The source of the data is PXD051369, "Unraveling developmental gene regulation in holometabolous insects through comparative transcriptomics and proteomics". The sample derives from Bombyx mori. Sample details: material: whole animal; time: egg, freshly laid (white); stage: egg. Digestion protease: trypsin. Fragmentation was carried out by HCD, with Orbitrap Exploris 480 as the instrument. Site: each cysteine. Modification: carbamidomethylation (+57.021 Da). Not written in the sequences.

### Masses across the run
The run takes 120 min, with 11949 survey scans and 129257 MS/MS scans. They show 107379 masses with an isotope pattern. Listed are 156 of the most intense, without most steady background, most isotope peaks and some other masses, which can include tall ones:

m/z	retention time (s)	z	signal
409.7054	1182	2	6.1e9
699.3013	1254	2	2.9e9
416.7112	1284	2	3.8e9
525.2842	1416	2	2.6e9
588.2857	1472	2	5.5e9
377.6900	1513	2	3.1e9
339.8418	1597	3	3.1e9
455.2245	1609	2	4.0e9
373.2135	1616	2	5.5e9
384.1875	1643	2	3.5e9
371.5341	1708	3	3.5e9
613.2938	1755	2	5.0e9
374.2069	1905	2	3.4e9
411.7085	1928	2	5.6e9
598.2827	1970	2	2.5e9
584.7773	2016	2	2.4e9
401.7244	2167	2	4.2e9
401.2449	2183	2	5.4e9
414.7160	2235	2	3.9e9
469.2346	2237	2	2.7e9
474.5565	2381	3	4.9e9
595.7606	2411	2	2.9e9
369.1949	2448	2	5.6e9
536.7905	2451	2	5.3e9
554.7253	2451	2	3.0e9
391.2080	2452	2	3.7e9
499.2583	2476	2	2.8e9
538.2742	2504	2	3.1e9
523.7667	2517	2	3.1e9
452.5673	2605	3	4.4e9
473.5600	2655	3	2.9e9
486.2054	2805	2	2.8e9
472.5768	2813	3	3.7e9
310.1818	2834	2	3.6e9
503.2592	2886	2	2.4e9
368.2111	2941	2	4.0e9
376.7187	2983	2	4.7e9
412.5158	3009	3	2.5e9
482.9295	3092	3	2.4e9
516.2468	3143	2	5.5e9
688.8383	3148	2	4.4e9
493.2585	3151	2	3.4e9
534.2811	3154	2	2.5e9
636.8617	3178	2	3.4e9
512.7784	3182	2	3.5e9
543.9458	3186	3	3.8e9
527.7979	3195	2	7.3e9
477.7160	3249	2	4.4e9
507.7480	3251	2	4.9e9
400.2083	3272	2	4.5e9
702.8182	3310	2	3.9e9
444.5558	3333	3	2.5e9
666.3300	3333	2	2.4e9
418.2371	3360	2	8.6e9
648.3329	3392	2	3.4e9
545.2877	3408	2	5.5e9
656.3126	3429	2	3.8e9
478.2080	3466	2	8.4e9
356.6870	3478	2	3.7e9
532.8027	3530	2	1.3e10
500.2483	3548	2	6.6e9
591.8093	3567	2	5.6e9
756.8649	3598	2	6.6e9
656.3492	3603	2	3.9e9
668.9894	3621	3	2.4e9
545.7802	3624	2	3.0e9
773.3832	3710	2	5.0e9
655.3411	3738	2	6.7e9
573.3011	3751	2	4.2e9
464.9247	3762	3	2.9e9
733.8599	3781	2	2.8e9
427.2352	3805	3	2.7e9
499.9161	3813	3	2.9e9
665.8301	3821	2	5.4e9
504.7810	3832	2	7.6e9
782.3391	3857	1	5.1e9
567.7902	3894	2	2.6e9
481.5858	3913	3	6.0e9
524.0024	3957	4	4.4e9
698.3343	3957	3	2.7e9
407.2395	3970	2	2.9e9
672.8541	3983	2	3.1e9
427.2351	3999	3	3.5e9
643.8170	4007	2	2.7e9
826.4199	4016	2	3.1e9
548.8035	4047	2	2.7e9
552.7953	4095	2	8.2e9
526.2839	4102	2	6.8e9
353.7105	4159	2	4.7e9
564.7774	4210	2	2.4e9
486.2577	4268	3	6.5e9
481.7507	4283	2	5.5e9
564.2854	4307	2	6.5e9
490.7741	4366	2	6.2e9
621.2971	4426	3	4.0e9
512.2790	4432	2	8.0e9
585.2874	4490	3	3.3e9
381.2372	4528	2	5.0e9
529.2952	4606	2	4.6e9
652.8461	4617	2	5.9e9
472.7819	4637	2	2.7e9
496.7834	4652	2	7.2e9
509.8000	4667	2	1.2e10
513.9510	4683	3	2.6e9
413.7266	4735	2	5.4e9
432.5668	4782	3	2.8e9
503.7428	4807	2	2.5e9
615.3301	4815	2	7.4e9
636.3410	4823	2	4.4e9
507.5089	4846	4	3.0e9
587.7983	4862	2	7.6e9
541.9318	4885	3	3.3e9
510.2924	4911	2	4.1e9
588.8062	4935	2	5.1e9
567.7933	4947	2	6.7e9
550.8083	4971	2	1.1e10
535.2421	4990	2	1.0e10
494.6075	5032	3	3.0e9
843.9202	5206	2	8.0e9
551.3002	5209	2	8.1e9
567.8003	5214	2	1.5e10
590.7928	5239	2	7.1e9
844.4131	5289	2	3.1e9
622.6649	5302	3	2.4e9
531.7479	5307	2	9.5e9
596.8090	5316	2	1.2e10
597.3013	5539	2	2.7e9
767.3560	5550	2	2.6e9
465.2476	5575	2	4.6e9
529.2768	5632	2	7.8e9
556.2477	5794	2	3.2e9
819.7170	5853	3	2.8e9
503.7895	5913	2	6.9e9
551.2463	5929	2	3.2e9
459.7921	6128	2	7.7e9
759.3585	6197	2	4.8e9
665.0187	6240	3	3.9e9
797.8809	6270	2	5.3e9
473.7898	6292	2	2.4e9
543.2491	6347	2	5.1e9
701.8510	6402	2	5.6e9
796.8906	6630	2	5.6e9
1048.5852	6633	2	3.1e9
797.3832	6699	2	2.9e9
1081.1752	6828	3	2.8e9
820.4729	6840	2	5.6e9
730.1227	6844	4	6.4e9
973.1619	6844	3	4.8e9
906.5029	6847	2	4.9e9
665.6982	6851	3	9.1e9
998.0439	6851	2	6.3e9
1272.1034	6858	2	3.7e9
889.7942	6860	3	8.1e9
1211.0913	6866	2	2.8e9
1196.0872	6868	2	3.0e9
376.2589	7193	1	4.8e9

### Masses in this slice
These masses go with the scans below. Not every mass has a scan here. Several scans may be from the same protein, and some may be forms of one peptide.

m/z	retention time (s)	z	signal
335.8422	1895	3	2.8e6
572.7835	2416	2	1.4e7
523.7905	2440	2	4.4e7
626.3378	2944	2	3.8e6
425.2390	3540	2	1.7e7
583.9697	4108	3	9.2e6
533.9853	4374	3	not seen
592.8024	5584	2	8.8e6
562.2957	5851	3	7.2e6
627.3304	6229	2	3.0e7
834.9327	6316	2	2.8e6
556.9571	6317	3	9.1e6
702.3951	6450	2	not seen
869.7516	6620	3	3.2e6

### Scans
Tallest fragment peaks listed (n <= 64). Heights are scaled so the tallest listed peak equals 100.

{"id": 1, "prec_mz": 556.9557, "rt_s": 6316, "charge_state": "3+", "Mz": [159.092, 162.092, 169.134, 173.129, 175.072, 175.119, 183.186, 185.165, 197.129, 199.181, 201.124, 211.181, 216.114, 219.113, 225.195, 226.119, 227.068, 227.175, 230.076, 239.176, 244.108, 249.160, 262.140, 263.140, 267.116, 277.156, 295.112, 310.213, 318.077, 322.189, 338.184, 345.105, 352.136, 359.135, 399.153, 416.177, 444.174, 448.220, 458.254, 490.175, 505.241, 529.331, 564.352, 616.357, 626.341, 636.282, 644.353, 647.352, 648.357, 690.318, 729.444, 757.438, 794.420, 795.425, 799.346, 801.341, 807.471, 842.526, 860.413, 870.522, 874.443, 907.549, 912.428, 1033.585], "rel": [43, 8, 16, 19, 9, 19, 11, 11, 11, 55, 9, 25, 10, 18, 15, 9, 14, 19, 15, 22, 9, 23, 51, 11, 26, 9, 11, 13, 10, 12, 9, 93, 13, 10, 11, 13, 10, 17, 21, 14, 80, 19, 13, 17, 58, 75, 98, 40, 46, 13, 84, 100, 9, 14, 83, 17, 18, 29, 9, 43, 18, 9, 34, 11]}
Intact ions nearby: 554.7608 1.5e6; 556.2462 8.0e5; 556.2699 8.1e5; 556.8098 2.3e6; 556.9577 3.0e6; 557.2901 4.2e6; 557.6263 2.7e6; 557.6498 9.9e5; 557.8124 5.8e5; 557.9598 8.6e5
First choice: RPFGVSILYMGWDK
Reliability: 99%
From: Proteasome subunit alpha type (A0A8R2M533)
Interpreted peaks: 159.092 -> imm W; 173.129 -> int SI-CO; 199.181 -> int IL-CO; 201.124 -> int SI; 216.114 -> int GW-CO; 227.175 -> int IL; 244.108 -> int GW; 249.160 -> int LY-CO; 262.140 -> y2; 267.116 -> int YM-CO; 277.156 -> int LY; 295.112 -> int YM; 352.136 -> int YMG; 359.135 -> int GWD; 448.220 -> y3; 458.254 -> b4; 490.175 -> int MGWD; 505.241 -> y4; 616.357 -> a6; 626.341 -> b6-H2O; 636.282 -> y5; 644.353 -> b6; 729.444 -> a7; 757.438 -> b7; 799.346 -> y6; 842.526 -> a8; 870.522 -> b8; 912.428 -> y7; 1033.585 -> b9

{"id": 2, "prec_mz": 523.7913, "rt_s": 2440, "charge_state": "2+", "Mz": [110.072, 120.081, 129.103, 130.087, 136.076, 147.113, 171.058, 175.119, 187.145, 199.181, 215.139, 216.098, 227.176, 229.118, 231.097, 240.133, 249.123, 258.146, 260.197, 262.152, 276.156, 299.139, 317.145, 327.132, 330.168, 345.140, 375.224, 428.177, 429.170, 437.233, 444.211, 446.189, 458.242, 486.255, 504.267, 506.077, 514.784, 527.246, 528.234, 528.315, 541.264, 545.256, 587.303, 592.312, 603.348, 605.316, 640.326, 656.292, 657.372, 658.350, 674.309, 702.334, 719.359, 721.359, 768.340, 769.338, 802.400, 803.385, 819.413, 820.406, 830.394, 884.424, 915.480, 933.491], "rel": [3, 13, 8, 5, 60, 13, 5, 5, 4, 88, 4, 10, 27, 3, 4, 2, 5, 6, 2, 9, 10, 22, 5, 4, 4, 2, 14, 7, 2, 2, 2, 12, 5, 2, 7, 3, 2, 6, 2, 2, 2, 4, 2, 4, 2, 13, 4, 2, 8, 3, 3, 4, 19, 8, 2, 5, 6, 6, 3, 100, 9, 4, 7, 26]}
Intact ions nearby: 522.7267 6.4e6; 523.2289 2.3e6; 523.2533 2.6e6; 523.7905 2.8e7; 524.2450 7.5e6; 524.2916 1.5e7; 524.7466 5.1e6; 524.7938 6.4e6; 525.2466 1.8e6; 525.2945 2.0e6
First choice: ILTNTEVEK
Reliability: 99%
From: Proteasome subunit alpha type (A0A8R2M533)
Interpreted peaks: 129.103 -> y1-H2O; 130.087 -> y1-NH3; 147.113 -> y1; 187.145 -> int LT-CO; 199.181 -> a2; 215.139 -> int LT; 216.098 -> int TN; 227.176 -> b2; 229.118 -> int EV; 231.097 -> int TE; 258.146 -> y2-H2O; 276.156 -> y2; 317.145 -> int TNT; 327.132 -> int NTE-H2O; 330.168 -> int TEV; 345.140 -> int NTE; 375.224 -> y3; 444.211 -> int NTEV; 446.189 -> int TNTE; 458.242 -> y8-H2O²⁺; 486.255 -> y4-H2O; 504.267 -> y4; 514.784 -> precursor-H2O²⁺; 587.303 -> y5-H2O; 605.316 -> y5; 702.334 -> y6-NH3; 719.359 -> y6; 802.400 -> y7-H2O; 803.385 -> y7-NH3; 820.406 -> y7; 915.480 -> y8-H2O; 933.491 -> y8

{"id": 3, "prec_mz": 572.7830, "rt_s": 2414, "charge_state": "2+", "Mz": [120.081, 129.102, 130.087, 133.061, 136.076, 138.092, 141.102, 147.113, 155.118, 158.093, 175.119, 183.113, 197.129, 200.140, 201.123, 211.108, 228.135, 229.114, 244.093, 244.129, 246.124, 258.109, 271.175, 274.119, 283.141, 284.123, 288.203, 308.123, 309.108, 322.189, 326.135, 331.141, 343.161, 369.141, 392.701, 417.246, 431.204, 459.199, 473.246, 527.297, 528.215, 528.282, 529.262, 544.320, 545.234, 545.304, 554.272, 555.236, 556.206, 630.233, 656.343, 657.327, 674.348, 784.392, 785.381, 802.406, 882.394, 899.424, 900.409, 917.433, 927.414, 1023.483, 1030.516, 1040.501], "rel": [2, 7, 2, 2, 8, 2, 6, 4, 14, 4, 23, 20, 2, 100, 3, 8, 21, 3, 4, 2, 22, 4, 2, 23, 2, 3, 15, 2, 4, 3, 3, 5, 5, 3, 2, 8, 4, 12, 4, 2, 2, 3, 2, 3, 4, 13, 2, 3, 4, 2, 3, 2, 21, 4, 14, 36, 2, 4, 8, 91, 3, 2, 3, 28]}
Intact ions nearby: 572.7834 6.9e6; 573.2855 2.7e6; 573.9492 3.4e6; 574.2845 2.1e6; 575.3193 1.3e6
First choice: NLDQEQELR
Reliability: 99%
From: Translin (Q2F5K2)
Interpreted peaks: 158.093 -> y1-NH3; 175.119 -> y1; 200.140 -> a2; 211.108 -> b2-NH3; 228.135 -> b2; 244.093 -> int DQ; 258.109 -> int QE; 271.175 -> y2-NH3; 288.203 -> y2; 326.135 -> b3-NH3; 343.161 -> b3; 392.701 -> y6-H2O²⁺; 417.246 -> y3; 527.297 -> y4-H2O; 528.282 -> y4-NH3; 545.304 -> y4; 656.343 -> y5-H2O; 657.327 -> y5-NH3; 674.348 -> y5; 784.392 -> y6-H2O; 785.381 -> y6-NH3; 802.406 -> y6; 899.424 -> y7-H2O; 900.409 -> y7-NH3; 917.433 -> y7; 1030.516 -> y8

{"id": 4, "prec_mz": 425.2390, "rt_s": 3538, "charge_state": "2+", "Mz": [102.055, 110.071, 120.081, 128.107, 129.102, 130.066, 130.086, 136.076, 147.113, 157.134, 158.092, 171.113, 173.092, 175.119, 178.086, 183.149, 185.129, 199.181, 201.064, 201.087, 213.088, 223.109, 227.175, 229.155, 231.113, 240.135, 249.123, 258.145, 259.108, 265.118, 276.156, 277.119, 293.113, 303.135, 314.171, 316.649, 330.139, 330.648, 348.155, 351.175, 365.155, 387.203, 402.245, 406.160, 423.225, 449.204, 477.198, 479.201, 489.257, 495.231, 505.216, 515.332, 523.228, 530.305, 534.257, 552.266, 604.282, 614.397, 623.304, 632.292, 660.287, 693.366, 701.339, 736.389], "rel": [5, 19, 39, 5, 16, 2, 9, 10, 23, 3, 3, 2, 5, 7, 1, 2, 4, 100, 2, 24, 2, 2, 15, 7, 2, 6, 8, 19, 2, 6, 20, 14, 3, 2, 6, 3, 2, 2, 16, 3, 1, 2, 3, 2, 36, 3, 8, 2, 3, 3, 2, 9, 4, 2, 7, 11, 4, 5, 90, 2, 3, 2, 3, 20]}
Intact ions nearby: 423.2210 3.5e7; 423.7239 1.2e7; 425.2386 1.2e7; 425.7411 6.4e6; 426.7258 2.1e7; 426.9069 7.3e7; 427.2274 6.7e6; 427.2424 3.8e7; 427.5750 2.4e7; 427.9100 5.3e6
First choice: LIAEFEK
Reliability: 99%
From: Proteasome subunit alpha type (A0A8R2M533)
Interpreted peaks: 102.055 -> imm E; 120.081 -> imm F; 129.102 -> y1-H2O; 130.086 -> y1-NH3; 147.113 -> y1; 157.134 -> int IA-CO; 173.092 -> int AE-CO; 185.129 -> int IA; 199.181 -> a2; 201.087 -> int AE; 227.175 -> b2; 249.123 -> int EF-CO; 258.145 -> y2-H2O; 259.108 -> int EF-H2O; 276.156 -> y2; 277.119 -> int EF; 314.171 -> int IAE; 348.155 -> int AEF; 406.160 -> int EFE; 423.225 -> y3; 477.198 -> int AEFE; 534.257 -> y4-H2O; 552.266 -> y4; 623.304 -> y5; 736.389 -> y6

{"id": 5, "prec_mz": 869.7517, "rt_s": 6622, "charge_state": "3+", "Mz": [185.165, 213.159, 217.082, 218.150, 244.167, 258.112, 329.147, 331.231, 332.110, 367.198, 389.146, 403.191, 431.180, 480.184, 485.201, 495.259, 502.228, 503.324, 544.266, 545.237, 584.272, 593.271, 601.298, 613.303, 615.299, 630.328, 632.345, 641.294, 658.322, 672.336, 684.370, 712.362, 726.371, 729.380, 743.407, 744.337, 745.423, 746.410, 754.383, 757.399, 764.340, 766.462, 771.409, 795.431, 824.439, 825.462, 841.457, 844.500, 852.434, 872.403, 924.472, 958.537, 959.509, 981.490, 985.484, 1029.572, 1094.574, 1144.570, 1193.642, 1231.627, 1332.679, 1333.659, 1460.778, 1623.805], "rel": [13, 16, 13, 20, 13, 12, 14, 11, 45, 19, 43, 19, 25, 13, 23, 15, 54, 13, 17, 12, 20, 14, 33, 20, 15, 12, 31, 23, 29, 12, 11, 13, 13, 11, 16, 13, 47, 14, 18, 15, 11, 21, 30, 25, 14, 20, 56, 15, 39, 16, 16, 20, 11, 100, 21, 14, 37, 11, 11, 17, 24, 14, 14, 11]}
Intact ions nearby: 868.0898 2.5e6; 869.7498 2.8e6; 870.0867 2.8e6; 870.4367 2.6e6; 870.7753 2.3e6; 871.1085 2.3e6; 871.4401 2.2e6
First choice: LNDDMVCSVAGITSDANVLTNELR
Reliability: 90%
From: Proteasome subunit alpha type (A0A8R2M533)
Interpreted peaks: 745.423 -> y6; 844.500 -> y7; 958.537 -> y8; 1029.572 -> y9; 1231.627 -> y11; 1332.679 -> y12

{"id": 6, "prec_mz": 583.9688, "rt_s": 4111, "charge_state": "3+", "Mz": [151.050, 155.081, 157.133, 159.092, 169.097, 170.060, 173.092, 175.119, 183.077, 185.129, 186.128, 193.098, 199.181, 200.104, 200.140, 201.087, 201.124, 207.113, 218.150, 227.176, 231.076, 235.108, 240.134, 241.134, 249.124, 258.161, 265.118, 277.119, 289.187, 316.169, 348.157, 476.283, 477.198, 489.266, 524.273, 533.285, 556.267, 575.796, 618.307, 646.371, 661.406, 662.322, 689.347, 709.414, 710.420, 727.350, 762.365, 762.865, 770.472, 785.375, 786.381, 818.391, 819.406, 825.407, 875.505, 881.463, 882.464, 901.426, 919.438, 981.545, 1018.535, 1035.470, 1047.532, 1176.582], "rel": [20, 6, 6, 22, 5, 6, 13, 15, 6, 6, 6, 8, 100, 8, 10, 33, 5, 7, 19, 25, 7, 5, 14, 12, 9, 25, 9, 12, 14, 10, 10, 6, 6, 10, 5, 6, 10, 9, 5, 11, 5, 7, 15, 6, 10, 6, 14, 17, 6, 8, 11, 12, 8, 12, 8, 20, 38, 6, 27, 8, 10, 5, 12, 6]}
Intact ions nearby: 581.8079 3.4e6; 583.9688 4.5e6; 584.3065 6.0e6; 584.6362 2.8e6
Against scan 4, this peptide measures about 900.42 Da heavier. The peaks in common include that scan's b2. Moved by the same mass: scan 4's y1 to 1047.532 (y10 here), y2 to 1176.582 (y11 here).
First choice: LIAEFEKTEAEAEAAK
Reliability: 99%
From: Proteasome subunit alpha type (A0A8R2M533)
Interpreted peaks: 199.181 -> a2; 200.140 -> y2-H2O; 201.124 -> y2-NH3; 218.150 -> y2; 227.176 -> b2; 289.187 -> y3; 348.157 -> int AEF; 477.198 -> int AEFE; 489.266 -> y5; 524.273 -> y10²⁺; 618.307 -> y6; 662.322 -> y12²⁺; 689.347 -> y7; 762.365 -> y14²⁺; 762.865 -> y14²⁺ M+1; 818.391 -> y8; 901.426 -> y9-H2O; 919.438 -> y9; 1047.532 -> y10; 1176.582 -> y11

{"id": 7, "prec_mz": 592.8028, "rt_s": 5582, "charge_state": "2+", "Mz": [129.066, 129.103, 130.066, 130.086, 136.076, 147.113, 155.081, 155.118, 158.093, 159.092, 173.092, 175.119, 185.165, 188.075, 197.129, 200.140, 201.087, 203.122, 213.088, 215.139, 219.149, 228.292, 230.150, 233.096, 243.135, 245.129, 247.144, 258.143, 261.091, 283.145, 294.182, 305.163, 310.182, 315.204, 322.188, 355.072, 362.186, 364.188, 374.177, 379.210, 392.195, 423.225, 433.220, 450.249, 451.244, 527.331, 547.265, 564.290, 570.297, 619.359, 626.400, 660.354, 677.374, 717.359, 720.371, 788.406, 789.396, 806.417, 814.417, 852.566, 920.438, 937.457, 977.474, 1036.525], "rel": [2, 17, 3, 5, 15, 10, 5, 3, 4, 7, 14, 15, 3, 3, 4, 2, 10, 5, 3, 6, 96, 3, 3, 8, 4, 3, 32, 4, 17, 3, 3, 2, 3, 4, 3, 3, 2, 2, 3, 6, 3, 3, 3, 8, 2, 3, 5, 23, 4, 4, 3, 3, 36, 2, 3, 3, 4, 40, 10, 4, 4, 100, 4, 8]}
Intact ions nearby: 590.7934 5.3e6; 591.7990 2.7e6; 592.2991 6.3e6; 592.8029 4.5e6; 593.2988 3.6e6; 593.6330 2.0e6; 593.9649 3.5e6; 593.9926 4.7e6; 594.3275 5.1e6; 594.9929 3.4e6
First choice: FVMELNAGFR as its M+1 isotope
Reliability: 99%
From: Translin (Q2F5K2)
Interpreted peaks: 129.066 -> int AG; 158.093 -> y1-NH3; 175.119 -> y1; 215.139 -> int EL-CO; 219.149 -> a2; 233.096 -> int ME-CO; 243.135 -> int EL; 247.144 -> b2; 261.091 -> int ME; 305.163 -> y2-NH3; 322.188 -> y2; 362.186 -> y3-NH3; 374.177 -> int MEL; 379.210 -> y3; 433.220 -> y4-NH3; 450.249 -> y4; 547.265 -> y5-NH3; 564.290 -> y5; 677.374 -> y6; 788.406 -> y7-H2O; 789.396 -> y7-NH3; 806.417 -> y7; 920.438 -> y8-NH3; 937.457 -> y8; 1036.525 -> y9

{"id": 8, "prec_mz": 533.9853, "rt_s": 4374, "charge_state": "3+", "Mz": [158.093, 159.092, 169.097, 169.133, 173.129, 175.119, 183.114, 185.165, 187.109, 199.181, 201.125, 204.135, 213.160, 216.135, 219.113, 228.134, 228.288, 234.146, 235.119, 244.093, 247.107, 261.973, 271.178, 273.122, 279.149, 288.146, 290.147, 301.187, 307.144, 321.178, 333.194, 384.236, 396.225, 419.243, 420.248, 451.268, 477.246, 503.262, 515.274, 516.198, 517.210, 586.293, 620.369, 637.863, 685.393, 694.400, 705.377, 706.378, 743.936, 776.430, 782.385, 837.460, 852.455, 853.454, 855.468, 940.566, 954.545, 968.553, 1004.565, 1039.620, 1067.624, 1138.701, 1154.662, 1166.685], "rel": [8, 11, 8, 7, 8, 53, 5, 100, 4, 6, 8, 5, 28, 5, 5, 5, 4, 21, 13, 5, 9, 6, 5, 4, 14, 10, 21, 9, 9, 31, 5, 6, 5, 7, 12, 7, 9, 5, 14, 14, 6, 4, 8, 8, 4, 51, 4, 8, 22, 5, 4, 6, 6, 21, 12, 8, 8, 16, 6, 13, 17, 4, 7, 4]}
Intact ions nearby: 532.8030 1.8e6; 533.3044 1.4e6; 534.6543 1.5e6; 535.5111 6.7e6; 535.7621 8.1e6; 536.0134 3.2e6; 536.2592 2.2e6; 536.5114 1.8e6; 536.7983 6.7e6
First choice: IVLNRPSSISLVSSK
Reliability: 98%
From: SAP domain-containing protein (101743238, A0A8R2AWH9)
Interpreted peaks: 169.097 -> int VS-H2O; 173.129 -> int SI-CO; 183.114 -> int SI-H2O; 185.165 -> a2; 187.109 -> int VS; 201.125 -> int SI; 213.160 -> b2; 216.135 -> y2-H2O; 228.134 -> int LN; 234.146 -> y2; 321.178 -> y3; 384.236 -> int LNR; 420.248 -> y4; 620.369 -> y6; 637.863 -> y12²⁺; 685.393 -> y13-H2O²⁺; 694.400 -> y13²⁺; 743.936 -> y14²⁺; 1004.565 -> y10; 1067.624 -> b10

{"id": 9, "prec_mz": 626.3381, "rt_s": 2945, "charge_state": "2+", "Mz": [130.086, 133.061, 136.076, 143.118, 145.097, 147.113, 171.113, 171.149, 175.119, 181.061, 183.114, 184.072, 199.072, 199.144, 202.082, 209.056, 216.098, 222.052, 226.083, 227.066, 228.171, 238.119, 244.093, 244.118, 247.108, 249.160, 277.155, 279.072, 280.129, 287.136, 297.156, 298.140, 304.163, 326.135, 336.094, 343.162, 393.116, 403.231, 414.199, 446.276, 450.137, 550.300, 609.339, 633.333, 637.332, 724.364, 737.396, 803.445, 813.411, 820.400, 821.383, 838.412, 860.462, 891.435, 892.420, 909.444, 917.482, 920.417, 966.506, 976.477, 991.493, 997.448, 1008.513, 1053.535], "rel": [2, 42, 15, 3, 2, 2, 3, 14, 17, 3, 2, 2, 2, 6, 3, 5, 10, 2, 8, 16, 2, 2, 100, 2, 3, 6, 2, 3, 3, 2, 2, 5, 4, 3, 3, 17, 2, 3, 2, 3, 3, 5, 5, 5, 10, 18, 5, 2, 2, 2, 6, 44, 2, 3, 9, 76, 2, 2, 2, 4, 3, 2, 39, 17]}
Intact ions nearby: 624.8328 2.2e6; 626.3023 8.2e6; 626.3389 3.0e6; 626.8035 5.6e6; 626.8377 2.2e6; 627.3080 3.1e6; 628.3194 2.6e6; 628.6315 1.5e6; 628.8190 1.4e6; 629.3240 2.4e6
First choice: VVSQTQYSLAR
Reliability: 90%
From: Ubiquitin conjugating enzyme E2 (692915, Q2F5U8)
Interpreted peaks: 136.076 -> imm Y; 171.149 -> a2; 175.119 -> y1; 199.144 -> b2; 446.276 -> y4; 609.339 -> y5; 737.396 -> y6; 966.506 -> y8; 1053.535 -> y9
Likely interfering peptide: DQVANSSFVER, charge 2, m/z 626.30; its peaks: 244.093 -> b2; 304.163 -> y2; 343.162 -> b3; 403.231 -> y3; 414.199 -> b4; 550.300 -> y4; 637.332 -> y5; 724.364 -> y6; 838.412 -> y7; 909.444 -> y8; 1008.513 -> y9

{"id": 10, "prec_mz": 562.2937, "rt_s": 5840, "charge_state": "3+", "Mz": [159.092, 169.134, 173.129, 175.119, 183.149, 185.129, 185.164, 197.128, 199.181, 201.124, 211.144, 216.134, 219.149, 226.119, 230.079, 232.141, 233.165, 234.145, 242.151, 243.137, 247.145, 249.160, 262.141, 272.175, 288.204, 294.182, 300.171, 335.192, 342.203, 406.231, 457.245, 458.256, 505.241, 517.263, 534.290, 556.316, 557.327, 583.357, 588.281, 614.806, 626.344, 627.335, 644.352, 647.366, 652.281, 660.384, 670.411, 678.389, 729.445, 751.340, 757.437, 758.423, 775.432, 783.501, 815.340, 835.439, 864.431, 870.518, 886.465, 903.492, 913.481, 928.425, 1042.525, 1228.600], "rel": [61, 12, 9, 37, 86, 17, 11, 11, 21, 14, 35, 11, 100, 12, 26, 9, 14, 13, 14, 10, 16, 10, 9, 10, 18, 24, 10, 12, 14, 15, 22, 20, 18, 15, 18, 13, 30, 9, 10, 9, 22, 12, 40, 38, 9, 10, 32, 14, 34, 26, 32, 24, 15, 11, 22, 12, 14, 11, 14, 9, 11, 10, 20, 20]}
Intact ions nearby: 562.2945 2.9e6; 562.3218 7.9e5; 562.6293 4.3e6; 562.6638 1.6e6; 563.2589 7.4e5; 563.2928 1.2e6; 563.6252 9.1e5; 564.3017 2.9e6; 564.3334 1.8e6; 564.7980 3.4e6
Compared with scan 1, the neutral mass is about 16.01 Da heavier. Recurring here: scan 1's b4, b6, b7, b8, y2 and y4. Moved by the same mass: that scan's y5 to 652.281, y7 to 928.425.
First choice: RPFGVSILYM[Oxidation]GWDK
Reliability: 90%
From: Proteasome subunit alpha type (A0A8R2M533)
Interpreted peaks: 159.092 -> imm W; 262.141 -> y2; 458.256 -> b4; 505.241 -> y4; 557.327 -> b5; 588.281 -> y5-CH4SO; 626.344 -> b6-H2O; 627.335 -> b6-NH3; 644.352 -> b6; 652.281 -> y5; 729.445 -> a7; 751.340 -> y6-CH4SO; 757.437 -> b7; 815.340 -> y6; 864.431 -> y7-CH4SO; 870.518 -> b8; 928.425 -> y7
Likely interfering peptide: SKLEVLLQQLQATSK, charge 3, m/z 562.67; its peaks: 216.134 -> b2; 234.145 -> y2; 335.192 -> y3; 406.231 -> y4; 534.290 -> y5; 670.411 -> b6; 775.432 -> y7; 783.501 -> b7; 903.492 -> y8

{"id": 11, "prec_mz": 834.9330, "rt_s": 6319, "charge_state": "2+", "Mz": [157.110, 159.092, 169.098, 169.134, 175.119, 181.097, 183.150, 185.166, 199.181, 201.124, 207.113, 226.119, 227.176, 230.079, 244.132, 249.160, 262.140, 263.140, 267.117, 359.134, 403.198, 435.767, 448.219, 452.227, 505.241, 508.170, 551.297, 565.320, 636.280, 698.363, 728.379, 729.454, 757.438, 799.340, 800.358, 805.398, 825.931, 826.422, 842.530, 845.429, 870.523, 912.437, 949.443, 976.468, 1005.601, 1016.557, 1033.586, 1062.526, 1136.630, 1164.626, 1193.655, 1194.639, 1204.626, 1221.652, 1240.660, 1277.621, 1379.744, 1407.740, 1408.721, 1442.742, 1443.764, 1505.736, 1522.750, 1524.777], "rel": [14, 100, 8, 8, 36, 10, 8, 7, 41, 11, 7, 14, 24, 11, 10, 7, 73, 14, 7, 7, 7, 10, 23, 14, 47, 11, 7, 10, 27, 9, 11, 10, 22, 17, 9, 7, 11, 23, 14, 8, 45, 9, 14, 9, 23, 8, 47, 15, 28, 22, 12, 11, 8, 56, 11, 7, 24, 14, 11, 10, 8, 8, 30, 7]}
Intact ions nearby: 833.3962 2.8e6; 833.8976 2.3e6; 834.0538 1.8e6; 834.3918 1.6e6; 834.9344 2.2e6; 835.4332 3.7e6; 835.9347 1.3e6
Same neutral mass as scan 1, in a different charge state and at about the same time. Recurring here: that scan's b8, b9, y2, y3, y4, y5, y6 and y7.
First choice: RPFGVSILYMGWDK
Reliability: 99%
From: Proteasome subunit alpha type (A0A8R2M533)
Interpreted peaks: 159.092 -> imm W; 199.181 -> int IL-CO; 201.124 -> int SI; 227.176 -> int IL; 244.132 -> y2-H2O; 262.140 -> y2; 359.134 -> int GWD; 435.767 -> b8²⁺; 448.219 -> y3; 505.241 -> y4; 636.280 -> y5; 757.438 -> b7; 799.340 -> y6; 825.931 -> precursor-H2O²⁺; 826.422 -> precursor-NH3²⁺; 842.530 -> a8; 870.523 -> b8; 912.437 -> y7; 1016.557 -> b9-NH3; 1033.586 -> b9; 1136.630 -> a10; 1164.626 -> b10; 1193.655 -> a11; 1204.626 -> b11-NH3; 1221.652 -> b11; 1407.740 -> b12; 1505.736 -> b13-NH3; 1522.750 -> b13

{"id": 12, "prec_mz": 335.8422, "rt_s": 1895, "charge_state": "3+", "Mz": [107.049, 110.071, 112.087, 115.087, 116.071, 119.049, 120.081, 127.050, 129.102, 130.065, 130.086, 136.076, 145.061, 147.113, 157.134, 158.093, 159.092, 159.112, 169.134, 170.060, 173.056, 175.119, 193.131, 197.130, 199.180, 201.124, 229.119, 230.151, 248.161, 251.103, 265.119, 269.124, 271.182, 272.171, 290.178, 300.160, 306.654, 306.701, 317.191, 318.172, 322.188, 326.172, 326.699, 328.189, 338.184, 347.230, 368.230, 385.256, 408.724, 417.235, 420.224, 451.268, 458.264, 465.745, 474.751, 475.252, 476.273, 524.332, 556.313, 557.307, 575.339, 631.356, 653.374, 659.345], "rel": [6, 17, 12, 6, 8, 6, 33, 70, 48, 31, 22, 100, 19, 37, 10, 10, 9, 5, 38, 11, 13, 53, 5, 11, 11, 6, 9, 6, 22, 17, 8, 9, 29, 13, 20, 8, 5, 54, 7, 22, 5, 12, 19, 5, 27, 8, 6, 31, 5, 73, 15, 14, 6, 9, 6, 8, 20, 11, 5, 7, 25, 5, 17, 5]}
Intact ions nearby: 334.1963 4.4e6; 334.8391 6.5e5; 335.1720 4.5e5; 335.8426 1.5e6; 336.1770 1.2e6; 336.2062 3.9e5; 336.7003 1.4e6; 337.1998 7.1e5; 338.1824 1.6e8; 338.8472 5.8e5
First choice: GDYERPLR
Reliability: 99%
From: Translin (Q2F5K2)
Interpreted peaks: 112.087 -> imm R-NH3; 136.076 -> imm Y; 145.061 -> a2; 158.093 -> y1-NH3; 173.056 -> b2; 175.119 -> y1; 193.131 -> y3²⁺; 271.182 -> y4²⁺; 326.699 -> y5-H2O²⁺; 368.230 -> y3-NH3; 385.256 -> y3; 408.724 -> y6-NH3²⁺; 417.235 -> y6²⁺; 465.745 -> y7-H2O²⁺; 474.751 -> y7²⁺; 524.332 -> y4-NH3; 653.374 -> y5-NH3

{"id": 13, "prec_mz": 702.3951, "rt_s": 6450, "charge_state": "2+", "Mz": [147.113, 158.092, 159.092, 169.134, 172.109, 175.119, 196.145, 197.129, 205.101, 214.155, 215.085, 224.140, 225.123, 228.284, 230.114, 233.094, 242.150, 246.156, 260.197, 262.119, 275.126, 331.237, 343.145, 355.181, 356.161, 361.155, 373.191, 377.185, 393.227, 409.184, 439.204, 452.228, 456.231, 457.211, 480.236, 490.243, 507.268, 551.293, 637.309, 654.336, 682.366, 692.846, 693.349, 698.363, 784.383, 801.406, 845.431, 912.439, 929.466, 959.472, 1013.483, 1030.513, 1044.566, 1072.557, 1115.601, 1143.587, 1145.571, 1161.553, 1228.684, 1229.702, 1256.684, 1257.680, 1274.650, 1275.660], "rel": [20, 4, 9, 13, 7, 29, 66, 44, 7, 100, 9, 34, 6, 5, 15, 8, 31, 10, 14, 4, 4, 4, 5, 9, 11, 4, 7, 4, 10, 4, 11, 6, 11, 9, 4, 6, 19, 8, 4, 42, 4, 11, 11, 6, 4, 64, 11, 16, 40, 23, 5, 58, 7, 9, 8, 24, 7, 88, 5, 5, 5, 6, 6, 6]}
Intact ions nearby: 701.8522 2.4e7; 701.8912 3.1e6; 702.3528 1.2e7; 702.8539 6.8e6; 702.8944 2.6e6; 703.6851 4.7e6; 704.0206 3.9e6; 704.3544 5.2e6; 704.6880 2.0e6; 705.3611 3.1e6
First choice: not identified
Some peaks fit a peptide that may have been co-isolated: QIMTQFFNFAR, charge 2, m/z 701.85; its peaks: 175.119 -> y1; 242.150 -> b2; 246.156 -> y2; 373.191 -> b3; 393.227 -> y3; 507.268 -> y4; 654.336 -> y5; 801.406 -> y6; 929.466 -> y7; 1030.513 -> y8; 1161.553 -> y9

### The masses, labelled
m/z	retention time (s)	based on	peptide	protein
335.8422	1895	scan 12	GDYERPLR	Translin (Q2F5K2)
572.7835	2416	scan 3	NLDQEQELR	Translin (Q2F5K2)
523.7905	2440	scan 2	ILTNTEVEK	Proteasome subunit alpha type (A0A8R2M533)
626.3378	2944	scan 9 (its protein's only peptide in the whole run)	VVSQTQYSLAR	Ubiquitin conjugating enzyme E2 (Q2F5U8) (rests on one peptide)
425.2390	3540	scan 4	LIAEFEK	Proteasome subunit alpha type (A0A8R2M533)
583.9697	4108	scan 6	LIAEFEKTEAEAEAAK	Proteasome subunit alpha type (A0A8R2M533)
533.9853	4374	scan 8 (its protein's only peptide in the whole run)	IVLNRPSSISLVSSK	SAP domain-containing protein (A0A8R2AWH9) (rests on one peptide)
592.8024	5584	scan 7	FVMELNAGFR as its M+1 isotope	Translin (Q2F5K2)
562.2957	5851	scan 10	RPFGVSILYM[Oxidation]GWDK	Proteasome subunit alpha type (A0A8R2M533)
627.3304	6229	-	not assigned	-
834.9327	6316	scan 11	RPFGVSILYMGWDK	Proteasome subunit alpha type (A0A8R2M533)
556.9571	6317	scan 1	RPFGVSILYMGWDK	Proteasome subunit alpha type (A0A8R2M533)
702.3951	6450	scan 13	not assigned	-
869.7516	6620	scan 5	LNDDMVCSVAGITSDANVLTNELR	Proteasome subunit alpha type (A0A8R2M533)

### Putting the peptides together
- Scans 1, 2, 4, 5, 6, 10 and 11: 5 peptides of Proteasome subunit alpha type (A0A8R2M533). These scans cover residues 68-91, 128-141 and 227-251 of its 257 residues.
- Scans 3, 7 and 12: 3 peptides of Translin (Q2F5K2). These scans cover residues 17-25, 165-172 and 176-185 of its 235 residues.